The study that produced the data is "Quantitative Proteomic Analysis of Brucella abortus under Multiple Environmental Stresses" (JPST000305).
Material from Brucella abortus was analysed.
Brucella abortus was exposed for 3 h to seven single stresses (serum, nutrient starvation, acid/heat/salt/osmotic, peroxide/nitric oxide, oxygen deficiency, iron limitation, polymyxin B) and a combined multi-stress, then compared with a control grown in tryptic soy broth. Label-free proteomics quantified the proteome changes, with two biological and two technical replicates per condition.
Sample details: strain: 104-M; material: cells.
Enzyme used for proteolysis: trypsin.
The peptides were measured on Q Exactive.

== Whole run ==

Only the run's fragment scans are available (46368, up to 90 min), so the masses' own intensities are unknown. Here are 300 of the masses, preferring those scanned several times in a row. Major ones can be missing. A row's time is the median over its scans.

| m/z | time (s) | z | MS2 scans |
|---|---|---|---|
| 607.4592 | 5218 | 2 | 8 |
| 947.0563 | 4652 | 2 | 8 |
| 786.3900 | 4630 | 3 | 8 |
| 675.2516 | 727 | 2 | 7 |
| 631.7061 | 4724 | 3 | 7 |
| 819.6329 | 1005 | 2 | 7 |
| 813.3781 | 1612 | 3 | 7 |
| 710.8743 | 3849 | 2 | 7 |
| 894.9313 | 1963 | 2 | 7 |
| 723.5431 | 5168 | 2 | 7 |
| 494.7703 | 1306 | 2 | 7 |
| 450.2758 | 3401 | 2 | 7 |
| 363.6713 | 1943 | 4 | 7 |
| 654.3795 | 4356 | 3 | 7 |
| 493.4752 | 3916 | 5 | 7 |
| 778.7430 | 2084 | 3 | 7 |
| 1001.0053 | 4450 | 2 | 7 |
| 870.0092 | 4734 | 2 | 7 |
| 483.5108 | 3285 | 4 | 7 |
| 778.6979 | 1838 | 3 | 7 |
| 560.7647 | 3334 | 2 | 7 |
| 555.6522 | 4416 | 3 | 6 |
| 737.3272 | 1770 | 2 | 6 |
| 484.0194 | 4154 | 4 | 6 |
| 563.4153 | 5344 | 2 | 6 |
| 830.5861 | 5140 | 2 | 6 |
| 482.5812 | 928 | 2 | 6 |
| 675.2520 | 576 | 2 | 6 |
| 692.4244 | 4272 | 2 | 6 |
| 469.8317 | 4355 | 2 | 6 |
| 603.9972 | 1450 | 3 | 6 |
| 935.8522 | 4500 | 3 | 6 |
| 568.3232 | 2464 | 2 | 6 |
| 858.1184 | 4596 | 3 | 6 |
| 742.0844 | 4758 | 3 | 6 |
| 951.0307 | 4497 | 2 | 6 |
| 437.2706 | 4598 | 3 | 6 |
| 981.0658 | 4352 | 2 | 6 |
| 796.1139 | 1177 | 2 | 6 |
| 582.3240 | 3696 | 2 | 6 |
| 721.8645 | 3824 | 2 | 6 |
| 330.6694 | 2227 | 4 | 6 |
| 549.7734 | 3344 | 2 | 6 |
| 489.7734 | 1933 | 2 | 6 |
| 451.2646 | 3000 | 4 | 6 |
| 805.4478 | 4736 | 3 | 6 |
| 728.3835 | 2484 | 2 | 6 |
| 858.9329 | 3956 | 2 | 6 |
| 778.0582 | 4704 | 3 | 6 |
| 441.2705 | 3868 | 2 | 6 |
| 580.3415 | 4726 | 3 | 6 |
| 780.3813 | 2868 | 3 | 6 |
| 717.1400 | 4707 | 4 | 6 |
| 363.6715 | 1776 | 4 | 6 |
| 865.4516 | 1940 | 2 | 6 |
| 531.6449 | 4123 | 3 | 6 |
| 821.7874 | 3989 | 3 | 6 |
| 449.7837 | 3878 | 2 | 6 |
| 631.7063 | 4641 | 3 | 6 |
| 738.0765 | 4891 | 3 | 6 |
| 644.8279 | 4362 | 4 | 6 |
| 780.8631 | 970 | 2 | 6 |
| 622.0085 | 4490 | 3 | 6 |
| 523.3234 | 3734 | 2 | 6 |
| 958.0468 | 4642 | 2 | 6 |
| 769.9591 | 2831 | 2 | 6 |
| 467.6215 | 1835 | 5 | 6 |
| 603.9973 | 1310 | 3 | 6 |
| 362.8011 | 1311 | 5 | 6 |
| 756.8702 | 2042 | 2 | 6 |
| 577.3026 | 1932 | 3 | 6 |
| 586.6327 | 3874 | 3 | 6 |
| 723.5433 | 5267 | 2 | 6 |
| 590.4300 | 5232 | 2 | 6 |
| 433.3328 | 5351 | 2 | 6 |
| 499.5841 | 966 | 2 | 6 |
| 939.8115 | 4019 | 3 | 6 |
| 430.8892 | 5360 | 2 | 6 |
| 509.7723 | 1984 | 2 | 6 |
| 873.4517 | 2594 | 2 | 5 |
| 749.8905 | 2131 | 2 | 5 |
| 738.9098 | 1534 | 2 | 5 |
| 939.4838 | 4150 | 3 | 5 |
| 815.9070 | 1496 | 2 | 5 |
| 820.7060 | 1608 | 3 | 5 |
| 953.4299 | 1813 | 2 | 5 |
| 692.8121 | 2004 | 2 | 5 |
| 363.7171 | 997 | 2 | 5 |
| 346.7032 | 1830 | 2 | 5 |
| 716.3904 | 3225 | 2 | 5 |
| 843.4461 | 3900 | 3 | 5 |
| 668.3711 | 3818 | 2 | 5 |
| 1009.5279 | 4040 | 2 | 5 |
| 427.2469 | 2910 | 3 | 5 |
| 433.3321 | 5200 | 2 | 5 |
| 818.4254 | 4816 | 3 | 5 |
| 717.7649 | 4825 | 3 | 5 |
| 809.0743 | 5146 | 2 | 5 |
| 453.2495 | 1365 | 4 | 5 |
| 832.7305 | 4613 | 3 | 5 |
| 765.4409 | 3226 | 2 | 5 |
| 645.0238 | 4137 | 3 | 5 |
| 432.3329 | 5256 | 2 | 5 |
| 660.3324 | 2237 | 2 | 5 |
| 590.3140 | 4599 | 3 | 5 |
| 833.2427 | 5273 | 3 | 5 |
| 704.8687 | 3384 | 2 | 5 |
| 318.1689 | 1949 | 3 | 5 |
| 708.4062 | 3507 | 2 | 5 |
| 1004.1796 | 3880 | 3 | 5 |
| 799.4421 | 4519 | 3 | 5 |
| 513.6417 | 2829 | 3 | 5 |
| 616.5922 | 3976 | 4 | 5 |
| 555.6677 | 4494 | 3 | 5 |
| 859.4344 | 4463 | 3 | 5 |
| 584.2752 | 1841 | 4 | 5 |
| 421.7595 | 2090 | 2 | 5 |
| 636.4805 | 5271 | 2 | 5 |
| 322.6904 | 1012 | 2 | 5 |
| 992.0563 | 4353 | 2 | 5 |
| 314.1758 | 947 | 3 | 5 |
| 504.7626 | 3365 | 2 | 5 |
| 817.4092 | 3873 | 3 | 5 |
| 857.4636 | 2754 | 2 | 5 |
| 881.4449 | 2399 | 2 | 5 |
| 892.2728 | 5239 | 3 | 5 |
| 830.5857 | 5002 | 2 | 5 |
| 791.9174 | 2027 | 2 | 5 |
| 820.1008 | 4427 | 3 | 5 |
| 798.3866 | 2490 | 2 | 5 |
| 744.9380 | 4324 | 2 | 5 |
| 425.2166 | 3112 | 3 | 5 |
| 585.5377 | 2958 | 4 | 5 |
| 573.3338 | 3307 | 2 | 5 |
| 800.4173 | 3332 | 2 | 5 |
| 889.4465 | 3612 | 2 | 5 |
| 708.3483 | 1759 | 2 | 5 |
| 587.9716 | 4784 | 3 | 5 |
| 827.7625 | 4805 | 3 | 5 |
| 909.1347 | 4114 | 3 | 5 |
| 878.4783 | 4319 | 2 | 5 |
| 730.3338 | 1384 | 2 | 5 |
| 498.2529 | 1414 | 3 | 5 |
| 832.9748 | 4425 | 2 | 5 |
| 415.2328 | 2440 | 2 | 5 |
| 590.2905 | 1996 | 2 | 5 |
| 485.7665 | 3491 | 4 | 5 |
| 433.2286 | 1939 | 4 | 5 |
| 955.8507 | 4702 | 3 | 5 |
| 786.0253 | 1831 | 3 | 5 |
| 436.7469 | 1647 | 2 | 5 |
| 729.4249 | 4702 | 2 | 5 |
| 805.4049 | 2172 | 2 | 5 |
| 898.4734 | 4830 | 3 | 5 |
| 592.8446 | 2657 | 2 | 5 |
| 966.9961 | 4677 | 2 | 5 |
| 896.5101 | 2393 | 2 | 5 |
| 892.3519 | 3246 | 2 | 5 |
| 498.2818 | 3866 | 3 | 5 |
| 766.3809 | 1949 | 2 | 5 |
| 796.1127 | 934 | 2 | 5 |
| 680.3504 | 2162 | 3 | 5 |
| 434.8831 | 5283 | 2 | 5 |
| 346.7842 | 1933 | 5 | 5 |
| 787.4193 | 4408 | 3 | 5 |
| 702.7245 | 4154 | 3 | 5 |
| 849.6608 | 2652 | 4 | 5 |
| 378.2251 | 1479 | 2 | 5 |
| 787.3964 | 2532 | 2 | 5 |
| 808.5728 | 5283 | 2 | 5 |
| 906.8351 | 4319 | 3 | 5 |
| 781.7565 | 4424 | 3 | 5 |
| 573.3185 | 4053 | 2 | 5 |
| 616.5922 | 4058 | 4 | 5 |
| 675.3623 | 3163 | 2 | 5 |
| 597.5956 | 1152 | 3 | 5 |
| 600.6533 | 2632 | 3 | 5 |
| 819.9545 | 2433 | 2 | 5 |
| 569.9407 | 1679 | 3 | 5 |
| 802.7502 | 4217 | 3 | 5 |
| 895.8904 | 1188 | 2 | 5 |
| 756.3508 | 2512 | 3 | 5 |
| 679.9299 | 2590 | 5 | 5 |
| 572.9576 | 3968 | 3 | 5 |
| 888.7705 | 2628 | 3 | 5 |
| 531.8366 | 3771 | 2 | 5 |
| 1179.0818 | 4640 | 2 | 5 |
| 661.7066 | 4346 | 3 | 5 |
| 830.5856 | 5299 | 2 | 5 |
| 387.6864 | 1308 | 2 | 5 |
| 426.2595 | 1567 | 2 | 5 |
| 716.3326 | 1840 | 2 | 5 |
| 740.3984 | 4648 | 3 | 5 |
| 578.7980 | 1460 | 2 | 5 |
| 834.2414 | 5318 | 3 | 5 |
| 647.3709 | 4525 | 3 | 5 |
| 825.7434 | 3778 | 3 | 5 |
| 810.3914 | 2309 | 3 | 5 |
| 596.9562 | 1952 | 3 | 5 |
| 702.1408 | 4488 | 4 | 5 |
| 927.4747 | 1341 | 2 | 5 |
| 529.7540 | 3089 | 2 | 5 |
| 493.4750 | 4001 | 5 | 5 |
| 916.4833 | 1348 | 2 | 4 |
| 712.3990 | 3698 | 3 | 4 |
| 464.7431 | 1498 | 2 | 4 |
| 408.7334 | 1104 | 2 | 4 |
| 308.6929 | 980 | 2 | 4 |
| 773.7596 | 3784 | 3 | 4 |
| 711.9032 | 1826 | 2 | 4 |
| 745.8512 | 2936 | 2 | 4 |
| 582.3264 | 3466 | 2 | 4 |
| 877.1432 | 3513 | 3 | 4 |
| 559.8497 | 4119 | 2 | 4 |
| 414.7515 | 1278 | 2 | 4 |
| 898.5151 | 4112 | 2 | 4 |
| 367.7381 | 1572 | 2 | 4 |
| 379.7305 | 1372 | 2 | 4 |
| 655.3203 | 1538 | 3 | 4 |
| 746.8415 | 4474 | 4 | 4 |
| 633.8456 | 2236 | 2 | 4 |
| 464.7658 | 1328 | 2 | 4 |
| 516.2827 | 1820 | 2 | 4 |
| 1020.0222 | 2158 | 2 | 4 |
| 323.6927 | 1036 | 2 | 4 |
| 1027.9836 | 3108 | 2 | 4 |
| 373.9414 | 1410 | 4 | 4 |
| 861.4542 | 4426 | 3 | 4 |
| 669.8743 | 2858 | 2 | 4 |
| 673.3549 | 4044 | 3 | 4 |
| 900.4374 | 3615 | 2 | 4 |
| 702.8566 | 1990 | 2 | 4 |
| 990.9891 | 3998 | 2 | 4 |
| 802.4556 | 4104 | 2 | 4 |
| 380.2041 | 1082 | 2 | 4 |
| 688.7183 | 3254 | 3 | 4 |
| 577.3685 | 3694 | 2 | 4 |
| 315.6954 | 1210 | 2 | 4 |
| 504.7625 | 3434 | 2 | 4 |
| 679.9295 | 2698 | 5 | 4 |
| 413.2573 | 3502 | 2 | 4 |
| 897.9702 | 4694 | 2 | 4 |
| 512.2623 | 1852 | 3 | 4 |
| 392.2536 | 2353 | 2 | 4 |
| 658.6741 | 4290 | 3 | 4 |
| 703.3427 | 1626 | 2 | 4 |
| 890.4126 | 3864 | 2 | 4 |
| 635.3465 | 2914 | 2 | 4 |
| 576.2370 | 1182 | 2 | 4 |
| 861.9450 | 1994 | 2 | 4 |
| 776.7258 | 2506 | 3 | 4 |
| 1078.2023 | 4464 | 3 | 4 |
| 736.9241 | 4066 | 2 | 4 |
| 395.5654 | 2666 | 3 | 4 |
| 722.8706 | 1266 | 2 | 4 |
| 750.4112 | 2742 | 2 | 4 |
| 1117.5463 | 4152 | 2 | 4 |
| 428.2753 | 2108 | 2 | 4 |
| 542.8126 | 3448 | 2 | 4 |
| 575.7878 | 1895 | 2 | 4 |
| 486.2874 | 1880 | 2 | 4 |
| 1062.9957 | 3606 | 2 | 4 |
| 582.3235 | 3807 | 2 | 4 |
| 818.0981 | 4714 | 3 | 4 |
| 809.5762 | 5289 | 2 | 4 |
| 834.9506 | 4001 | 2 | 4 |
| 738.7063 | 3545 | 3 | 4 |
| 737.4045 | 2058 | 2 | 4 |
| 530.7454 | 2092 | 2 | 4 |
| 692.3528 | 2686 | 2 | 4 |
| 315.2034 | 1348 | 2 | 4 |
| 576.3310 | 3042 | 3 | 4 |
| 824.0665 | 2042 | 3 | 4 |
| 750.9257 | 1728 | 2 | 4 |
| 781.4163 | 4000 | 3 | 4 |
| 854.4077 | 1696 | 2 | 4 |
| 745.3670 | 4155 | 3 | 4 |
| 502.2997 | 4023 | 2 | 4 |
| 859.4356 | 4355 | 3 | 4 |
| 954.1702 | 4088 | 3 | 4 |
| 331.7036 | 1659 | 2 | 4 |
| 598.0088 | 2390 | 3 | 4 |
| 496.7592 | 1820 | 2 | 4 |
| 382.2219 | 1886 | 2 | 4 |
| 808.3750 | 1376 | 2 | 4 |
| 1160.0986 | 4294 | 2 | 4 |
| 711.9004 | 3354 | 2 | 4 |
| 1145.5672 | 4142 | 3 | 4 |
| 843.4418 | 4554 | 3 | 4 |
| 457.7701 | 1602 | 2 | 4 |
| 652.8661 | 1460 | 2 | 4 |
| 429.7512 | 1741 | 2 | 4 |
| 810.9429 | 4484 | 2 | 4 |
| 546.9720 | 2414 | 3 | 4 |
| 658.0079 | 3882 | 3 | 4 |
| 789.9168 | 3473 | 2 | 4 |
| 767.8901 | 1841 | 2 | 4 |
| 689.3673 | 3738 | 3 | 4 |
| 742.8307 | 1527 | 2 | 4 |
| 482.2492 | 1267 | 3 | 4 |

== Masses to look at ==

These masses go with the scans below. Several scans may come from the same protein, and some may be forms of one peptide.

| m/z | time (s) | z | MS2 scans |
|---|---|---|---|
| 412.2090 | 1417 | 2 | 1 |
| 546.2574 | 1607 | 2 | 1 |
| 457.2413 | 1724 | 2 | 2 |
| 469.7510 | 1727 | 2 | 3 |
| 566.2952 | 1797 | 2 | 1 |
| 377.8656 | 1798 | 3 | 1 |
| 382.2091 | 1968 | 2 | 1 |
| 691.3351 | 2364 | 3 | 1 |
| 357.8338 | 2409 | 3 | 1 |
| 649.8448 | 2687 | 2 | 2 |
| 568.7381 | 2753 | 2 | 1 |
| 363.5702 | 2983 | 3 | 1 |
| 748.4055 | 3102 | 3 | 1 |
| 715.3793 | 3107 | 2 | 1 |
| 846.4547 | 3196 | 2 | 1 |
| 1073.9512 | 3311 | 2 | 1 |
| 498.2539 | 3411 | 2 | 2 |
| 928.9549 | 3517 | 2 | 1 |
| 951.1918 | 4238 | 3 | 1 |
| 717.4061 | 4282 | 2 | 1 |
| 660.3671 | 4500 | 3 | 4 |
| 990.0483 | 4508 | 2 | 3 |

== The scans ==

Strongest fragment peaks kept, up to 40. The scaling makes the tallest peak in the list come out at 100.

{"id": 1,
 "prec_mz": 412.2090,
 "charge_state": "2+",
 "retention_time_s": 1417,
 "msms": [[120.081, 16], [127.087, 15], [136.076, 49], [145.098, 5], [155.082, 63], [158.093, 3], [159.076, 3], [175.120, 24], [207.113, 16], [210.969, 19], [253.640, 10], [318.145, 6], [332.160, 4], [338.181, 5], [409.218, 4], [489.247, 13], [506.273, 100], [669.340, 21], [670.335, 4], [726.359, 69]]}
Identified fragments: y1 = 175.120, y2 = 338.181, y3 = 409.218, y4 = 506.273, y4++ = 253.640, y5 = 669.340, y6 = 726.359, b2 = 155.082, b3 = 318.145, y1-NH3 = 158.093, y4-NH3 = 489.247, a2 = 127.087, internal YPA = 332.160, immonium Y = 136.076
Putative peptide: PGYPAYR (0.99)

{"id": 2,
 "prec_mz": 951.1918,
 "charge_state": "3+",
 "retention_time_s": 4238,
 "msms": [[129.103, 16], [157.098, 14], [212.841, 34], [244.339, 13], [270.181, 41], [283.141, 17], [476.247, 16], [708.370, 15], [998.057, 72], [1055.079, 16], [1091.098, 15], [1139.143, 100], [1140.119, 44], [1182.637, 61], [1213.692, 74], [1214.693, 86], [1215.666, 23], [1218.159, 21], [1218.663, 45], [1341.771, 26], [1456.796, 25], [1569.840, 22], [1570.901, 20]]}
Identified fragments: y4 = 476.247, y11 = 1213.692, y12 = 1341.771, y13 = 1456.796, y19++ = 998.057, y20++ = 1055.079, y23++ = 1182.637, y24++ = 1218.159, b2 = 157.098, b3 = 270.181, a2 = 129.103, internal PAN = 283.141, y11 iso1 = 1214.693, y24++ iso1 = 1218.663
Putative peptide: GVLFASPANPTGAVIDKPELTAIIETAR (0.90)

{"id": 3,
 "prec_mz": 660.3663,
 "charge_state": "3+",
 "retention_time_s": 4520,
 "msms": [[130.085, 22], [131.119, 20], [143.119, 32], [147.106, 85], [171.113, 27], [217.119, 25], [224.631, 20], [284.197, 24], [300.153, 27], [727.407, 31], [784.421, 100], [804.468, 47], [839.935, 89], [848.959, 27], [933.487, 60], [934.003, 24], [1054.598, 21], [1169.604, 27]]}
Identified fragments: y10 = 1054.598, y11 = 1169.604, y15++ = 784.421, y18++ = 933.487, b2 = 171.113, b3 = 284.197, y1-NH3 = 130.085, y16-NH3++ = 839.935, a2 = 143.119, internal DAL = 300.153
Putative peptide: LGLQDALVDHIEATVASVK (0.90)

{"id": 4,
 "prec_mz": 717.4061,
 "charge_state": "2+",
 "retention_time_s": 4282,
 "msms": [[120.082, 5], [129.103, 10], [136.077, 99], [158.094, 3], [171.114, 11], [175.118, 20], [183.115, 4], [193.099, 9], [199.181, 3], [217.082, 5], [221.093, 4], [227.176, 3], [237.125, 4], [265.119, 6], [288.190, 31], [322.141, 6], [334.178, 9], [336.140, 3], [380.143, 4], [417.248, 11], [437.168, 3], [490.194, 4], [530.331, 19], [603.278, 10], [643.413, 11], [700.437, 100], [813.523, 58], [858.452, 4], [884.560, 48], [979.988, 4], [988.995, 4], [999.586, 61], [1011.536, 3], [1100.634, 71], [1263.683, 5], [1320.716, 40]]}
Identified fragments: y1 = 175.118, y3 = 417.248, y4 = 530.331, y5 = 643.413, y6 = 700.437, y7 = 813.523, y8 = 884.560, y9 = 999.586, y10 = 1100.634, y11 = 1263.683, y12 = 1320.716, b2 = 171.114, b3 = 334.178, y1-NH3 = 158.094, b6-H2O = 603.278, internal GY-CO = 193.099, internal LI-CO = 199.181, internal TD = 217.082, internal GY = 221.093, internal LI = 227.176, internal YT-CO = 237.125, internal YT = 265.119, internal GYT = 322.141, internal YTD = 380.143, internal GYTD = 437.168, immonium Y = 136.077
Putative peptide: IGYTDALGLIELR (0.99)

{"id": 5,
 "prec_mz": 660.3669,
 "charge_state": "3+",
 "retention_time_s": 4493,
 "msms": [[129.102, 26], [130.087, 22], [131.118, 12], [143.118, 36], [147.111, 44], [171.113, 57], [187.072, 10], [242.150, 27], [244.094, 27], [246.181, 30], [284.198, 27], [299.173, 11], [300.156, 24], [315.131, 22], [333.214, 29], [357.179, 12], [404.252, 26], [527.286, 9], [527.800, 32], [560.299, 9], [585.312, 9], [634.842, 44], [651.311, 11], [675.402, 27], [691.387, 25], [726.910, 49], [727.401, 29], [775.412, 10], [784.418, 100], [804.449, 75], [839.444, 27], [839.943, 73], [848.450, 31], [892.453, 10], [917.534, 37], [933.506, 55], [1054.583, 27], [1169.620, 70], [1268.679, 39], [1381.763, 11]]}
Same precursor as scan 3 and at about the same time. The peaks in common include scan 3's b2, b3, y10, y11, y15++ and y18++.
Identified fragments: y1 = 147.111, y2 = 246.181, y3 = 333.214, y4 = 404.252, y7 = 675.402, y8 = 804.449, y9 = 917.534, y10 = 1054.583, y10++ = 527.800, y11 = 1169.620, y11++ = 585.312, y12 = 1268.679, y12++ = 634.842, y13 = 1381.763, y13++ = 691.387, y14++ = 726.910, y15++ = 784.418, y16++ = 848.450, y18++ = 933.506, b2 = 171.113, b3 = 284.198, b5 = 527.286, y1-H2O = 129.102, y1-NH3 = 130.087, y15-H2O++ = 775.412, y16-H2O++ = 839.444, y16-NH3++ = 839.943, a2 = 143.118, internal DA = 187.072, internal LQ = 242.150, internal QD = 244.094, internal GLQ = 299.173, internal DAL = 300.156, internal QDA = 315.131, internal LQD = 357.179
Putative peptide: LGLQDALVDHIEATVASVK (0.99)

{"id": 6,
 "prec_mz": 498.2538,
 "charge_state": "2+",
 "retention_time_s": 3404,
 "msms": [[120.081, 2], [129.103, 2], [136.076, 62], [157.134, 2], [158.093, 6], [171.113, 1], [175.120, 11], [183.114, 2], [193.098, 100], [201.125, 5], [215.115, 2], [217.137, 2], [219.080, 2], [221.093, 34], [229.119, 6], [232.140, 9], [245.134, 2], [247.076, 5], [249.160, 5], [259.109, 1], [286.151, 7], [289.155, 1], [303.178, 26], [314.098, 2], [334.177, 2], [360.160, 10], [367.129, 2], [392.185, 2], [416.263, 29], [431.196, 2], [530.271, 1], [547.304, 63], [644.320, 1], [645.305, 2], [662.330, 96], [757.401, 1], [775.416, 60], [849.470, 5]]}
Identified fragments: y1 = 175.120, y2 = 232.140, y3 = 303.178, y4 = 416.263, y5 = 547.304, y6 = 662.330, y7 = 775.416, b2 = 221.093, b3 = 334.177, y1-NH3 = 158.093, y2-NH3 = 215.115, y3-NH3 = 286.151, y6-H2O = 644.320, y6-NH3 = 645.305, y7-H2O = 757.401, b4-H2O = 431.196, a2 = 193.098, internal LD-CO = 201.125, internal ML-CO = 217.137, internal DM-CO = 219.080, internal LD = 229.119, internal ML = 245.134, internal DM = 247.076, internal LDM = 360.160, internal YLD = 392.185, immonium Y = 136.076
Putative peptide: GYLDMLAGR (0.99)

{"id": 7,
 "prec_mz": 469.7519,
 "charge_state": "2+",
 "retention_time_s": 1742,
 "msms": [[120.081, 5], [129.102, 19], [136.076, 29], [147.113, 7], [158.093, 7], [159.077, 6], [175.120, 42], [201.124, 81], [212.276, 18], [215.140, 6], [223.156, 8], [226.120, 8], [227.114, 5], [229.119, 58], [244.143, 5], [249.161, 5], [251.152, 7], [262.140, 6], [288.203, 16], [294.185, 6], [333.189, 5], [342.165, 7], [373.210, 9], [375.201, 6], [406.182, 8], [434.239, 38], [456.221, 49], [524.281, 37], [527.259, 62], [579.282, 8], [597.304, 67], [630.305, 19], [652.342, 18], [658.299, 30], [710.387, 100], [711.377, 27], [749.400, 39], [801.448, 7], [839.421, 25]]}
Identified fragments: y1 = 175.120, y3 = 333.189, y4 = 434.239, y5 = 597.304, y6 = 710.387, y7 = 839.421, b2 = 229.119, y1-NH3 = 158.093, y2-H2O = 244.143, y5-H2O = 579.282, a2 = 201.124, internal AS = 159.077, immonium Y = 136.076
Putative peptide: VELYTASR (0.99)

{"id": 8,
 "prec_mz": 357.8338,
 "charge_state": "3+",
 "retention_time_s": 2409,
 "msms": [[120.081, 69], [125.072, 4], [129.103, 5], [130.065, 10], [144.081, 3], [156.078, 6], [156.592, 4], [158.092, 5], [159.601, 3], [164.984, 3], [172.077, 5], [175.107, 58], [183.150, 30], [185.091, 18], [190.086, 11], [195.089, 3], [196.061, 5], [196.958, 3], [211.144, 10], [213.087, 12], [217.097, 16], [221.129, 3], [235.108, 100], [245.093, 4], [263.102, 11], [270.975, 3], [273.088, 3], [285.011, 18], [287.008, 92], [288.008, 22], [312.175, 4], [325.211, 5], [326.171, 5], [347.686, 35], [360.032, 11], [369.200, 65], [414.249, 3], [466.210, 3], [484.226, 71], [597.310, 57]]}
Identified fragments: y2 = 312.175, y2++ = 156.592, y3 = 369.200, y4 = 484.226, y5 = 597.310, y6++ = 347.686, b2 = 263.102, y1-NH3 = 158.092, y4-H2O = 466.210, b2-H2O = 245.093, a2 = 235.108, internal PL-CO = 183.150, internal DP-CO = 185.091, internal GH = 195.089, internal PL = 211.144, internal DP = 213.087, internal DPL = 326.171, immonium F = 120.081
Putative peptide: DFDPLDGHR (0.99)

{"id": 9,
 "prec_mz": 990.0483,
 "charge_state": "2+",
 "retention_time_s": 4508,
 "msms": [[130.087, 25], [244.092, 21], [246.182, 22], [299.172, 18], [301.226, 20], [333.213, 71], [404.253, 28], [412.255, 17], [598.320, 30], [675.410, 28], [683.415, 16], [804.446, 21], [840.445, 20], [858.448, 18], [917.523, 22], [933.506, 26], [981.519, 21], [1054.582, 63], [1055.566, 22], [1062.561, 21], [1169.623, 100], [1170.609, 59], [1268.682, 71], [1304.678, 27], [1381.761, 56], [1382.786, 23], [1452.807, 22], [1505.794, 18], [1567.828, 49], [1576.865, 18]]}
The same neutral mass as scan 5, in a different charge state and at about the same time. The peaks in common include scan 5's y7, y8, y9, y10, y11, y12, y13 and y18++.
Identified fragments: y2 = 246.182, y3 = 333.213, y4 = 404.253, y7 = 675.410, y8 = 804.446, y9 = 917.523, y10 = 1054.582, y11 = 1169.623, y12 = 1268.682, y13 = 1381.761, y14 = 1452.807, y15 = 1567.828, y18++ = 933.506, b4 = 412.255, b6 = 598.320, b10 = 1062.561, b12 = 1304.678, y1-NH3 = 130.087, b17-H2O++ = 858.448, precursor-NH3++ = 981.519, internal QD = 244.092, internal GLQ = 299.172
Putative peptide: LGLQDALVDHIEATVASVK (0.98)

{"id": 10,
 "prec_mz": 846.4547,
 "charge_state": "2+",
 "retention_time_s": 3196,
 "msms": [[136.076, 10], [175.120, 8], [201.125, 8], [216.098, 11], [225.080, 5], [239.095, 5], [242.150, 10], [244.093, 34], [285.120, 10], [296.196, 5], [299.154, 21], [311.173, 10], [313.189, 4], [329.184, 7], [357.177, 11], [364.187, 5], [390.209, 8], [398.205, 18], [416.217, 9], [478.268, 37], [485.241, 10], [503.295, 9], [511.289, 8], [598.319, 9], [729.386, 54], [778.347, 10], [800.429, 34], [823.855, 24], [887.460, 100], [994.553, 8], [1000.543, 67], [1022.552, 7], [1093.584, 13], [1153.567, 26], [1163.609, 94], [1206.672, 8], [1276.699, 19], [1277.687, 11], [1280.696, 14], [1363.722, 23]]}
Identified fragments: y1 = 175.120, y3 = 390.209, y4 = 503.295, y6 = 729.386, y7 = 800.429, y8 = 887.460, y9 = 1000.543, y10 = 1163.609, y11 = 1276.699, y12 = 1363.722, b2 = 201.125, b3 = 329.184, b4 = 416.217, b3-H2O = 311.173, b4-H2O = 398.205, b5-H2O = 511.289, internal SQ = 216.098, internal SLY = 364.187, immonium Y = 136.076
Putative peptide: LSQSLYISAPELSQR (0.99)

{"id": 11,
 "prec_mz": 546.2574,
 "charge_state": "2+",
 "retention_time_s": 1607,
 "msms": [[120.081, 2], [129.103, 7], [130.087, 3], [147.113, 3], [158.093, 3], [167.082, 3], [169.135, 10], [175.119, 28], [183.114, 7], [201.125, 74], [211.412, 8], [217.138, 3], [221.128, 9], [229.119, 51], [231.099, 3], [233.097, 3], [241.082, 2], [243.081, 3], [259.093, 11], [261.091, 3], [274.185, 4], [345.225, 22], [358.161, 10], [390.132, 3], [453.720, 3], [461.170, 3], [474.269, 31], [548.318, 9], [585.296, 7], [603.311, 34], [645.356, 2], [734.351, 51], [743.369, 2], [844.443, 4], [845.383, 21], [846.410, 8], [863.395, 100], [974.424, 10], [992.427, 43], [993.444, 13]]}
Identified fragments: y1 = 175.119, y2 = 274.185, y3 = 345.225, y4 = 474.269, y5 = 603.311, y6 = 734.351, y7 = 863.395, b2 = 229.119, b3 = 358.161, y1-NH3 = 158.093, y5-H2O = 585.296, y7-H2O = 845.383, y8-H2O = 974.424, a2 = 201.125, internal EE-CO = 231.099, internal EM-CO = 233.097, internal EE-H2O = 241.082, internal EM-H2O = 243.081, internal EE = 259.093, internal EM = 261.091, internal EEM = 390.132, internal MEEA = 461.170
Putative peptide: VEEMEEAVR (0.99)

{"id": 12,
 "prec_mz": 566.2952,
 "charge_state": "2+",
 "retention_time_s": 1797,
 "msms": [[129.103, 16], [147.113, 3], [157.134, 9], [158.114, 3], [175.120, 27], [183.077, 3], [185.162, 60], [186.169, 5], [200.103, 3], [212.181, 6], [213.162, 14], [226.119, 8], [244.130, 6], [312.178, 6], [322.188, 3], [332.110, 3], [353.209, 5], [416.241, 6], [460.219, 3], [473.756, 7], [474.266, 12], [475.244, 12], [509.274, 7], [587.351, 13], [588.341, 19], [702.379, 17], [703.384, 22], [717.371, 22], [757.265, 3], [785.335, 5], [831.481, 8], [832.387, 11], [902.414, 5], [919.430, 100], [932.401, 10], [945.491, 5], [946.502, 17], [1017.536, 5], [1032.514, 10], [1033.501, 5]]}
Identified fragments: y1 = 175.120, y2 = 312.178, y3 = 475.244, y5 = 717.371, y7 = 919.430, y7++ = 460.219, y8 = 1032.514, b2 = 213.162, internal SDE = 332.110
Putative peptide: VISDEIYHR (0.99)

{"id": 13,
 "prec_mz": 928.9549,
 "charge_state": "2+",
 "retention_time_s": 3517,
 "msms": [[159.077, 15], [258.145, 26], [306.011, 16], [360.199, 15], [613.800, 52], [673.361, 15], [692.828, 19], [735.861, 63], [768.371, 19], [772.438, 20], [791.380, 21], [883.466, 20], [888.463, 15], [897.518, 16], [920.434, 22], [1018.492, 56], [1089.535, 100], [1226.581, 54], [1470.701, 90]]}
Identified fragments: y3 = 360.199, y6 = 673.361, y7 = 772.438, y9 = 1018.492, y10 = 1089.535, y11 = 1226.581, y11++ = 613.800, y13 = 1470.701, y13++ = 735.861, b2 = 159.077, b3 = 258.145, b7 = 768.371, y14-H2O++ = 791.380, precursor-NH3++ = 920.434
Putative peptide: SAVEPFHAMDVLAEANR (0.99)

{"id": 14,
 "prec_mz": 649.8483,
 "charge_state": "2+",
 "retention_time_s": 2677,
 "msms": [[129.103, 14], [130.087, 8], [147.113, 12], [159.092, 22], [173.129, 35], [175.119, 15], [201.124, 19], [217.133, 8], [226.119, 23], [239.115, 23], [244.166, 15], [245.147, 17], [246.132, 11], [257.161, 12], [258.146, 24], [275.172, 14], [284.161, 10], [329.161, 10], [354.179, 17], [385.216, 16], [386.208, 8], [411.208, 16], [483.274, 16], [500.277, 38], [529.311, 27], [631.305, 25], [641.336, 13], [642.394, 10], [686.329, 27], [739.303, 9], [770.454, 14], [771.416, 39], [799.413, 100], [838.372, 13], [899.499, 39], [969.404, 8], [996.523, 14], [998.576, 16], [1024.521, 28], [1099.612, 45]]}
Identified fragments: y1 = 147.113, y2 = 275.172, y4 = 500.277, b3 = 385.216, b5 = 686.329, b6 = 799.413, b8 = 1024.521, y1-H2O = 129.103, y1-NH3 = 130.087, y2-H2O = 257.161, y2-NH3 = 258.146, y3-NH3 = 386.208, a6 = 771.416, a8 = 996.523, precursor-NH3++ = 641.336, internal PQQ = 354.179, immonium W = 159.092
Putative peptide: RLDDWLPQQK (0.99)
Probably co-isolated: TVTVEQIGSPIR, 2+, precursor 650.37. Ions: y1 = 175.119, b2 = 201.124, y5 = 529.311, y6 = 642.394, y7 = 770.454, y8 = 899.499, y10 = 1099.612

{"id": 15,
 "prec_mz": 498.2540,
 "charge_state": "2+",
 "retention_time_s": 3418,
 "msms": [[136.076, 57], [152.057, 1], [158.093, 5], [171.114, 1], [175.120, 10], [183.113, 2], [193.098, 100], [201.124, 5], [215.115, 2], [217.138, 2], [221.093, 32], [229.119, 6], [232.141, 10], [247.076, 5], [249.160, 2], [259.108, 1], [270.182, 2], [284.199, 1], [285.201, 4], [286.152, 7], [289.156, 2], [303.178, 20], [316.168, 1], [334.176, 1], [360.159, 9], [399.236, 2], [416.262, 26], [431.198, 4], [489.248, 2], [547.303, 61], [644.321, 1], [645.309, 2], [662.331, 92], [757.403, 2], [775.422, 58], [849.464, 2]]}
Same precursor as scan 6 and at about the same time. Shared peaks include that scan's b3, y1, y2, y3, y4, y5, y6 and y7.
Identified fragments: y1 = 175.120, y2 = 232.141, y3 = 303.178, y4 = 416.262, y5 = 547.303, y6 = 662.331, y7 = 775.422, b2 = 221.093, b3 = 334.176, y1-NH3 = 158.093, y2-NH3 = 215.115, y3-NH3 = 286.152, y4-NH3 = 399.236, y6-H2O = 644.321, y6-NH3 = 645.309, y7-H2O = 757.403, b3-H2O = 316.168, b4-H2O = 431.198, a2 = 193.098, precursor-H2O++ = 489.248, internal LD-CO = 201.124, internal LD = 229.119, internal DM = 247.076, internal LDM = 360.159, immonium Y = 136.076
Putative peptide: GYLDMLAGR (0.99)

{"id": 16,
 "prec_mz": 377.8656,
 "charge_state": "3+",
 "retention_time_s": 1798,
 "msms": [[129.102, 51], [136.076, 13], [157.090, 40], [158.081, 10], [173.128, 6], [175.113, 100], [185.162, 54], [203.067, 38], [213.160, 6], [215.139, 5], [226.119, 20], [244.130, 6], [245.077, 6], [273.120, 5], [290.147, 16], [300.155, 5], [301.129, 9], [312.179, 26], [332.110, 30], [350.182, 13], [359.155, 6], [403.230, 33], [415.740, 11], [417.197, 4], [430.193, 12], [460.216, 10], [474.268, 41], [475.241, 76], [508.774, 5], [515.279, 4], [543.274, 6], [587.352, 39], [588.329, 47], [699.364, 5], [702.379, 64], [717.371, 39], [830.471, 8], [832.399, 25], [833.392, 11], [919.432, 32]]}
The same neutral mass as scan 12, in a different charge state and at about the same time. The peaks in common include that scan's b2, y2, y3, y5, y7 and y7++.
Identified fragments: y2 = 312.179, y3 = 475.241, y4 = 588.329, y5 = 717.371, y6 = 832.399, y7 = 919.432, y7++ = 460.216, b2 = 213.160, y5-H2O = 699.364, y5-H2O++ = 350.182, a2 = 185.162, internal SDE = 332.110, immonium Y = 136.076
Putative peptide: VISDEIYHR (0.99)

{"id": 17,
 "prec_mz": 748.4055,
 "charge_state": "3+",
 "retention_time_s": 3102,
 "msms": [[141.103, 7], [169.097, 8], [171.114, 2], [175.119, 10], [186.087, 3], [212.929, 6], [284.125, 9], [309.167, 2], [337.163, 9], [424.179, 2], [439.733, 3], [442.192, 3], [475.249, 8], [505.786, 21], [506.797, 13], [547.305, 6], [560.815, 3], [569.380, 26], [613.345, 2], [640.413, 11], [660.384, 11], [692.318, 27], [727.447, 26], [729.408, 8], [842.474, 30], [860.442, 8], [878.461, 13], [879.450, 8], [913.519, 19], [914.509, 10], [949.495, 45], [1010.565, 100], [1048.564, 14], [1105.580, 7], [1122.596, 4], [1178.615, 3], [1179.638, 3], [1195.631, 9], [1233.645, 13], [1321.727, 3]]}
Identified fragments: y1 = 175.119, y5 = 569.380, y6 = 640.413, y7 = 727.447, y8 = 842.474, y9 = 913.519, y10 = 1010.565, y10++ = 505.786, y12 = 1195.631, b4 = 337.163, b6 = 547.305, b7 = 660.384, b9 = 878.461, b9++ = 439.733, b10 = 949.495, b10++ = 475.249, b11 = 1048.564, b12 = 1105.580, b13 = 1233.645, y11-H2O++ = 560.815, y12-NH3 = 1178.615, b8-H2O = 729.408, b9-H2O = 860.442, a4 = 309.167, internal PA-CO = 141.103, internal PA = 169.097, internal AV = 171.114, internal GQ = 186.087, internal PAD = 284.125, internal PADSA = 442.192
Putative peptide: AAGHPIISMAVGQPADSAPVVVR (0.99)

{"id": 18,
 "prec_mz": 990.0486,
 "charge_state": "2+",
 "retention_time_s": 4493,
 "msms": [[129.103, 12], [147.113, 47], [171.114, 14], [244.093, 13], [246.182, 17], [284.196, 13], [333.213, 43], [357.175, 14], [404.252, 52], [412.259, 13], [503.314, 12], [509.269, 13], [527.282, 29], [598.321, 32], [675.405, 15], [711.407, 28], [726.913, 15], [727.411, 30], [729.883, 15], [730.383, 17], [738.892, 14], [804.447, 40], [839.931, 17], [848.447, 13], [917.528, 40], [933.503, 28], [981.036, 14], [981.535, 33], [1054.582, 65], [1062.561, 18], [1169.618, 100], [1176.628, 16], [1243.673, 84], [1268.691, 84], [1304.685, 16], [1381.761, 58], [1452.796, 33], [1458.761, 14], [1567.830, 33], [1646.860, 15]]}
Same precursor as scan 9 and at about the same time. Recurring here: that scan's y9, y10, y11, y12, y13, y14, y15 and y18++.
Identified fragments: y1 = 147.113, y2 = 246.182, y3 = 333.213, y4 = 404.252, y5 = 503.314, y7 = 675.405, y8 = 804.447, y9 = 917.528, y10 = 1054.582, y11 = 1169.618, y12 = 1268.691, y13 = 1381.761, y14 = 1452.796, y14++ = 726.913, y15 = 1567.830, y16++ = 848.447, y18++ = 933.503, b2 = 171.114, b3 = 284.196, b4 = 412.259, b5 = 527.282, b6 = 598.321, b7 = 711.407, b10 = 1062.561, b12 = 1304.685, b14++ = 738.892, b16 = 1646.860, y1-H2O = 129.103, y16-NH3++ = 839.931, b5-H2O = 509.269, b14-H2O = 1458.761, b14-H2O++ = 729.883, b14-NH3++ = 730.383, precursor-H2O++ = 981.036, precursor-NH3++ = 981.535, internal QD = 244.093, internal LQD = 357.175
Putative peptide: LGLQDALVDHIEATVASVK (0.99)

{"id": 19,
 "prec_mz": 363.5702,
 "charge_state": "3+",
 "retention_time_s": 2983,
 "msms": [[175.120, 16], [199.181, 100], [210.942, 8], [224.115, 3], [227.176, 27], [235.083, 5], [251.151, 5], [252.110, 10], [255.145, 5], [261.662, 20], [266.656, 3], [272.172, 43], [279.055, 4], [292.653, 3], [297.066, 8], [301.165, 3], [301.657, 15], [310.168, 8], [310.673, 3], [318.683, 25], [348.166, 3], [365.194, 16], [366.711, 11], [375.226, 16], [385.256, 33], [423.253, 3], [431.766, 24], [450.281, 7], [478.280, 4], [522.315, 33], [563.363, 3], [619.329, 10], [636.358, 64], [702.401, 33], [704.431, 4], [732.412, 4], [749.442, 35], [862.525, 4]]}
Identified fragments: y1 = 175.120, y2 = 272.172, y3 = 385.256, y4 = 522.315, y4++ = 261.662, y5 = 636.358, y5++ = 318.683, y6 = 749.442, y6++ = 375.226, y7 = 862.525, y7++ = 431.766, b2 = 227.176, y2-NH3 = 255.145, y5-NH3 = 619.329, y5-NH3++ = 310.168, y6-NH3 = 732.412, y6-NH3++ = 366.711, y7-NH3++ = 423.253, a2 = 199.181, internal NH-CO = 224.115, internal HL = 251.151, internal NH = 252.110, internal LNH = 365.194, internal LLNH = 478.280
Putative peptide: LILLNHLPR (0.99)

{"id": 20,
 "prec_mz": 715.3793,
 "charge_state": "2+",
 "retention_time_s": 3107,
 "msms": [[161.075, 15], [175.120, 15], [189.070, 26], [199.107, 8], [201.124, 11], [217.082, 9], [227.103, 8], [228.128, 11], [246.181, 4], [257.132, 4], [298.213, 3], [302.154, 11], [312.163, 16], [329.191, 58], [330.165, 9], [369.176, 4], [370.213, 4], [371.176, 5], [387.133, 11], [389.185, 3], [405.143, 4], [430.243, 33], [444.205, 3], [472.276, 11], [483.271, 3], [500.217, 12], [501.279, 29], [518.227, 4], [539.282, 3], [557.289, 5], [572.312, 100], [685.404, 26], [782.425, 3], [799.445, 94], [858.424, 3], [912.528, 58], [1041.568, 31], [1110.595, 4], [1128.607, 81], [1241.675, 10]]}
Identified fragments: y1 = 175.120, y3 = 329.191, y4 = 430.243, y5 = 501.279, y6 = 572.312, y7 = 685.404, y8 = 799.445, y9 = 912.528, y10 = 1041.568, y11 = 1128.607, y12 = 1241.675, b2 = 189.070, b3 = 302.154, b4 = 389.185, b5 = 518.227, y3-NH3 = 312.163, y5-H2O = 483.271, y8-NH3 = 782.425, y11-H2O = 1110.595, b4-H2O = 371.176, b5-H2O = 500.217, a2 = 161.075, internal TP = 199.107, internal IS = 201.124, internal SE = 217.082, internal ISE = 330.165
Putative peptide: GMISEINIAATPGR (0.99)

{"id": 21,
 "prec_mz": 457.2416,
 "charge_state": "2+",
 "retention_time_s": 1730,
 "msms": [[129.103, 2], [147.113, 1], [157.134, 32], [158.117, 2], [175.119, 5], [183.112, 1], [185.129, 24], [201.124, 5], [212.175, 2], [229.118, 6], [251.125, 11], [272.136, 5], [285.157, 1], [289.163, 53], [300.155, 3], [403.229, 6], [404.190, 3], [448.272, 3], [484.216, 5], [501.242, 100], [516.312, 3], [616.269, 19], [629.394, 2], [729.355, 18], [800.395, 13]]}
Identified fragments: y1 = 175.119, y2 = 289.163, y3 = 404.190, y4 = 501.242, y4++ = 251.125, y5 = 616.269, y6 = 729.355, y7 = 800.395, b2 = 185.129, y2-NH3 = 272.136, y4-NH3 = 484.216, a2 = 157.134, internal ID-CO = 201.124, internal ID = 229.118, internal AID = 300.155
Putative peptide: LAIDPDNR (0.99)

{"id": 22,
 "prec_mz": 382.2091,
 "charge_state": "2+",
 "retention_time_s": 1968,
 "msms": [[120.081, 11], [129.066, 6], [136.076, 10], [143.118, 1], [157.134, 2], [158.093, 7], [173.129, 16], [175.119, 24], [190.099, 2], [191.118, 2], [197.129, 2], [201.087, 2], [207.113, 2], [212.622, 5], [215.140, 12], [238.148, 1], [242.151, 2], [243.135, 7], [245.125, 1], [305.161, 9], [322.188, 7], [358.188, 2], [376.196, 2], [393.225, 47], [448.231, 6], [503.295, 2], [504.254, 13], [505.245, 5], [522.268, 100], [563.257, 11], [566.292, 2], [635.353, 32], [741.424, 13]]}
Identified fragments: y1 = 175.119, y2 = 322.188, y3 = 393.225, y4 = 522.268, y5 = 635.353, b2 = 129.066, b3 = 242.151, y1-NH3 = 158.093, y2-NH3 = 305.161, y3-NH3 = 376.196, y4-H2O = 504.254, y4-NH3 = 505.245, internal EA = 201.087, internal IE-CO = 215.140, internal IE = 243.135, immonium F = 120.081
Putative peptide: GAIEAFR (0.99)

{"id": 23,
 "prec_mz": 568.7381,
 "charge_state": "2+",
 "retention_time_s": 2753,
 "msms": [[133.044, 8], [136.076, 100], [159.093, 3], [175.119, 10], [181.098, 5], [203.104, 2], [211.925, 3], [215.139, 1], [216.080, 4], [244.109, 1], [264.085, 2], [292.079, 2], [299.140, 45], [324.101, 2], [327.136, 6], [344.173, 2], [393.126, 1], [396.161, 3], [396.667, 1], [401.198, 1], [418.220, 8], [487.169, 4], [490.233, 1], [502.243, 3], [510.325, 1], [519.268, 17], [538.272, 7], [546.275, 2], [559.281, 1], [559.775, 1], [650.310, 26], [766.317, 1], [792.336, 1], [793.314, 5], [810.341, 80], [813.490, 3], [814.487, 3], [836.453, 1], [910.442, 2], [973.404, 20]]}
Identified fragments: y1 = 175.119, y3 = 418.220, y4 = 519.268, y5 = 650.310, y6 = 810.341, y7 = 973.404, b2 = 327.136, b3 = 487.169, y2-NH3 = 344.173, y3-NH3 = 401.198, y4-NH3 = 502.243, y6-H2O = 792.336, y6-NH3 = 793.314, y6-H2O++ = 396.667, a2 = 299.140, internal GW = 244.109, internal C[Carbamidomethyl]M-CO = 264.085, internal C[Carbamidomethyl]M = 292.079, internal YC[Carbamidomethyl] = 324.101, internal C[Carbamidomethyl]MT = 393.126, immonium C(cam) = 133.044, immonium Y = 136.076, immonium W = 159.093
Putative peptide: YYC[Carbamidomethyl]MTGWR (0.99)

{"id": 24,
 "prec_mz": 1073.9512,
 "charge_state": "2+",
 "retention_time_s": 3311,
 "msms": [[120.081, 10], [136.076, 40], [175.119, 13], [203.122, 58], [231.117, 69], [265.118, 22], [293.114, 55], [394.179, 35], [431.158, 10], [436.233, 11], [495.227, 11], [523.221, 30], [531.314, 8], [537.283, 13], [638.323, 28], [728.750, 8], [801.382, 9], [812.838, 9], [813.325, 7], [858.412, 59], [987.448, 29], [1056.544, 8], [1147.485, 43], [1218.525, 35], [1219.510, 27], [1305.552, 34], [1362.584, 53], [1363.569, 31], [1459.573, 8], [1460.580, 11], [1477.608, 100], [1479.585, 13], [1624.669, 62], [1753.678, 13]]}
Identified fragments: no assignments
Putative peptide: unassigned

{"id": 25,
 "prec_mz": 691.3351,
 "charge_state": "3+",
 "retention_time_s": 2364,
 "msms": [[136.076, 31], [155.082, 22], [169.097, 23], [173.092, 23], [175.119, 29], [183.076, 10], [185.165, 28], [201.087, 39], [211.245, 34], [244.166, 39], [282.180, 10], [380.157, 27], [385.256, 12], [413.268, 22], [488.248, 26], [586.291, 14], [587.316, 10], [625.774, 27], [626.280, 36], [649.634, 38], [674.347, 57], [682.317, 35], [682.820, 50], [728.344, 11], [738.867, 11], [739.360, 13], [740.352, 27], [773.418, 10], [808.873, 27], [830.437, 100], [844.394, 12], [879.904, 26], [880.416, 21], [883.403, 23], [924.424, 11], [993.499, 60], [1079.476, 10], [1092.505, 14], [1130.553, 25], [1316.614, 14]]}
Identified fragments: y1 = 175.119, y4 = 488.248, y5 = 587.316, y6 = 674.347, y7 = 773.418, y8 = 830.437, y9 = 993.499, y10 = 1130.553, y12 = 1316.614, y13++ = 740.352, y14++ = 808.873, y15++ = 844.394, y16++ = 879.904, b2 = 201.087, b10 = 1079.476, b2-H2O = 183.076, b9-H2O = 924.424, a2 = 173.092, immonium Y = 136.076
Putative peptide: EAIAAHYADHYGVSVSPER (0.99)

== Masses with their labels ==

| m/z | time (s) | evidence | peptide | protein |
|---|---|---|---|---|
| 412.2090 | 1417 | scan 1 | PGYPAYR | aspartate transaminase (Q57DJ8) |
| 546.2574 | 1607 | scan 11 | VEEMEEAVR | aspartate transaminase (Q57DJ8) |
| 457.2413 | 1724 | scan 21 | LAIDPDNR | Tellurite resistance TerB family protein (Q57DN3) |
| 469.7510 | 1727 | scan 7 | VELYTASR | Tellurite resistance TerB family protein (Q57DN3) |
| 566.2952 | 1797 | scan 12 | VISDEIYHR | aspartate transaminase (Q57DJ8) |
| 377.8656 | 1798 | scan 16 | VISDEIYHR | aspartate transaminase (Q57DJ8) |
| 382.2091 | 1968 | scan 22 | GAIEAFR | aspartate transaminase (Q57DJ8) |
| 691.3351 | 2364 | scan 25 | EAIAAHYADHYGVSVSPER | aspartate transaminase (Q57DJ8) |
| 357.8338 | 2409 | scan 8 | DFDPLDGHR | aspartate transaminase (Q57DJ8) |
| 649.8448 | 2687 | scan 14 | RLDDWLPQQK | aspartate transaminase (Q57DJ8) |
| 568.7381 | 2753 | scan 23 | YYC[Carbamidomethyl]MTGWR | aspartate transaminase (Q57DJ8) |
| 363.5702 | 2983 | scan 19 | LILLNHLPR | aspartate transaminase (Q57DJ8) |
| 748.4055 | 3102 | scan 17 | AAGHPIISMAVGQPADSAPVVVR | aspartate transaminase (Q57DJ8) |
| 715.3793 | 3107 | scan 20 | GMISEINIAATPGR | aspartate transaminase (Q57DJ8) |
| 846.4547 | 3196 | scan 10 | LSQSLYISAPELSQR | aspartate transaminase (Q57DJ8) |
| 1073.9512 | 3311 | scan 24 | not assigned | - |
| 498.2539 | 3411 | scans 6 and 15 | GYLDMLAGR | Tellurite resistance TerB family protein (Q57DN3) |
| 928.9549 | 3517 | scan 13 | SAVEPFHAMDVLAEANR | aspartate transaminase (Q57DJ8) |
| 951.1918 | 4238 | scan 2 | GVLFASPANPTGAVIDKPELTAIIETAR | aspartate transaminase (Q57DJ8) |
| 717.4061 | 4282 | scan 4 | IGYTDALGLIELR | aspartate transaminase (Q57DJ8) |
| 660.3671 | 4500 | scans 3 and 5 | LGLQDALVDHIEATVASVK | Tellurite resistance TerB family protein (Q57DN3) |
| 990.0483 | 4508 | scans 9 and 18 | LGLQDALVDHIEATVASVK | Tellurite resistance TerB family protein (Q57DN3) |

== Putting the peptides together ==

- Scans 1, 2, 4, 8, 10, 11, 12, 13, 14, 16, 17, 19, 20, 22, 23 and 25: 15 peptides of aspartate transaminase (BruAb1_0922, Q57DJ8). These scans cover residues 8-24, 27-49, 61-92, 122-128, 167-194, 200-208, 234-241, 258-279, 296-304, 336-358 and 368-386 of its 387 residues.
- Scans 3, 5, 6, 7, 9, 15, 18 and 21: 4 peptides of Tellurite resistance TerB family protein (BruAb1_0886, Q57DN3). These scans cover residues 188-203 and 207-234 of its 235 residues.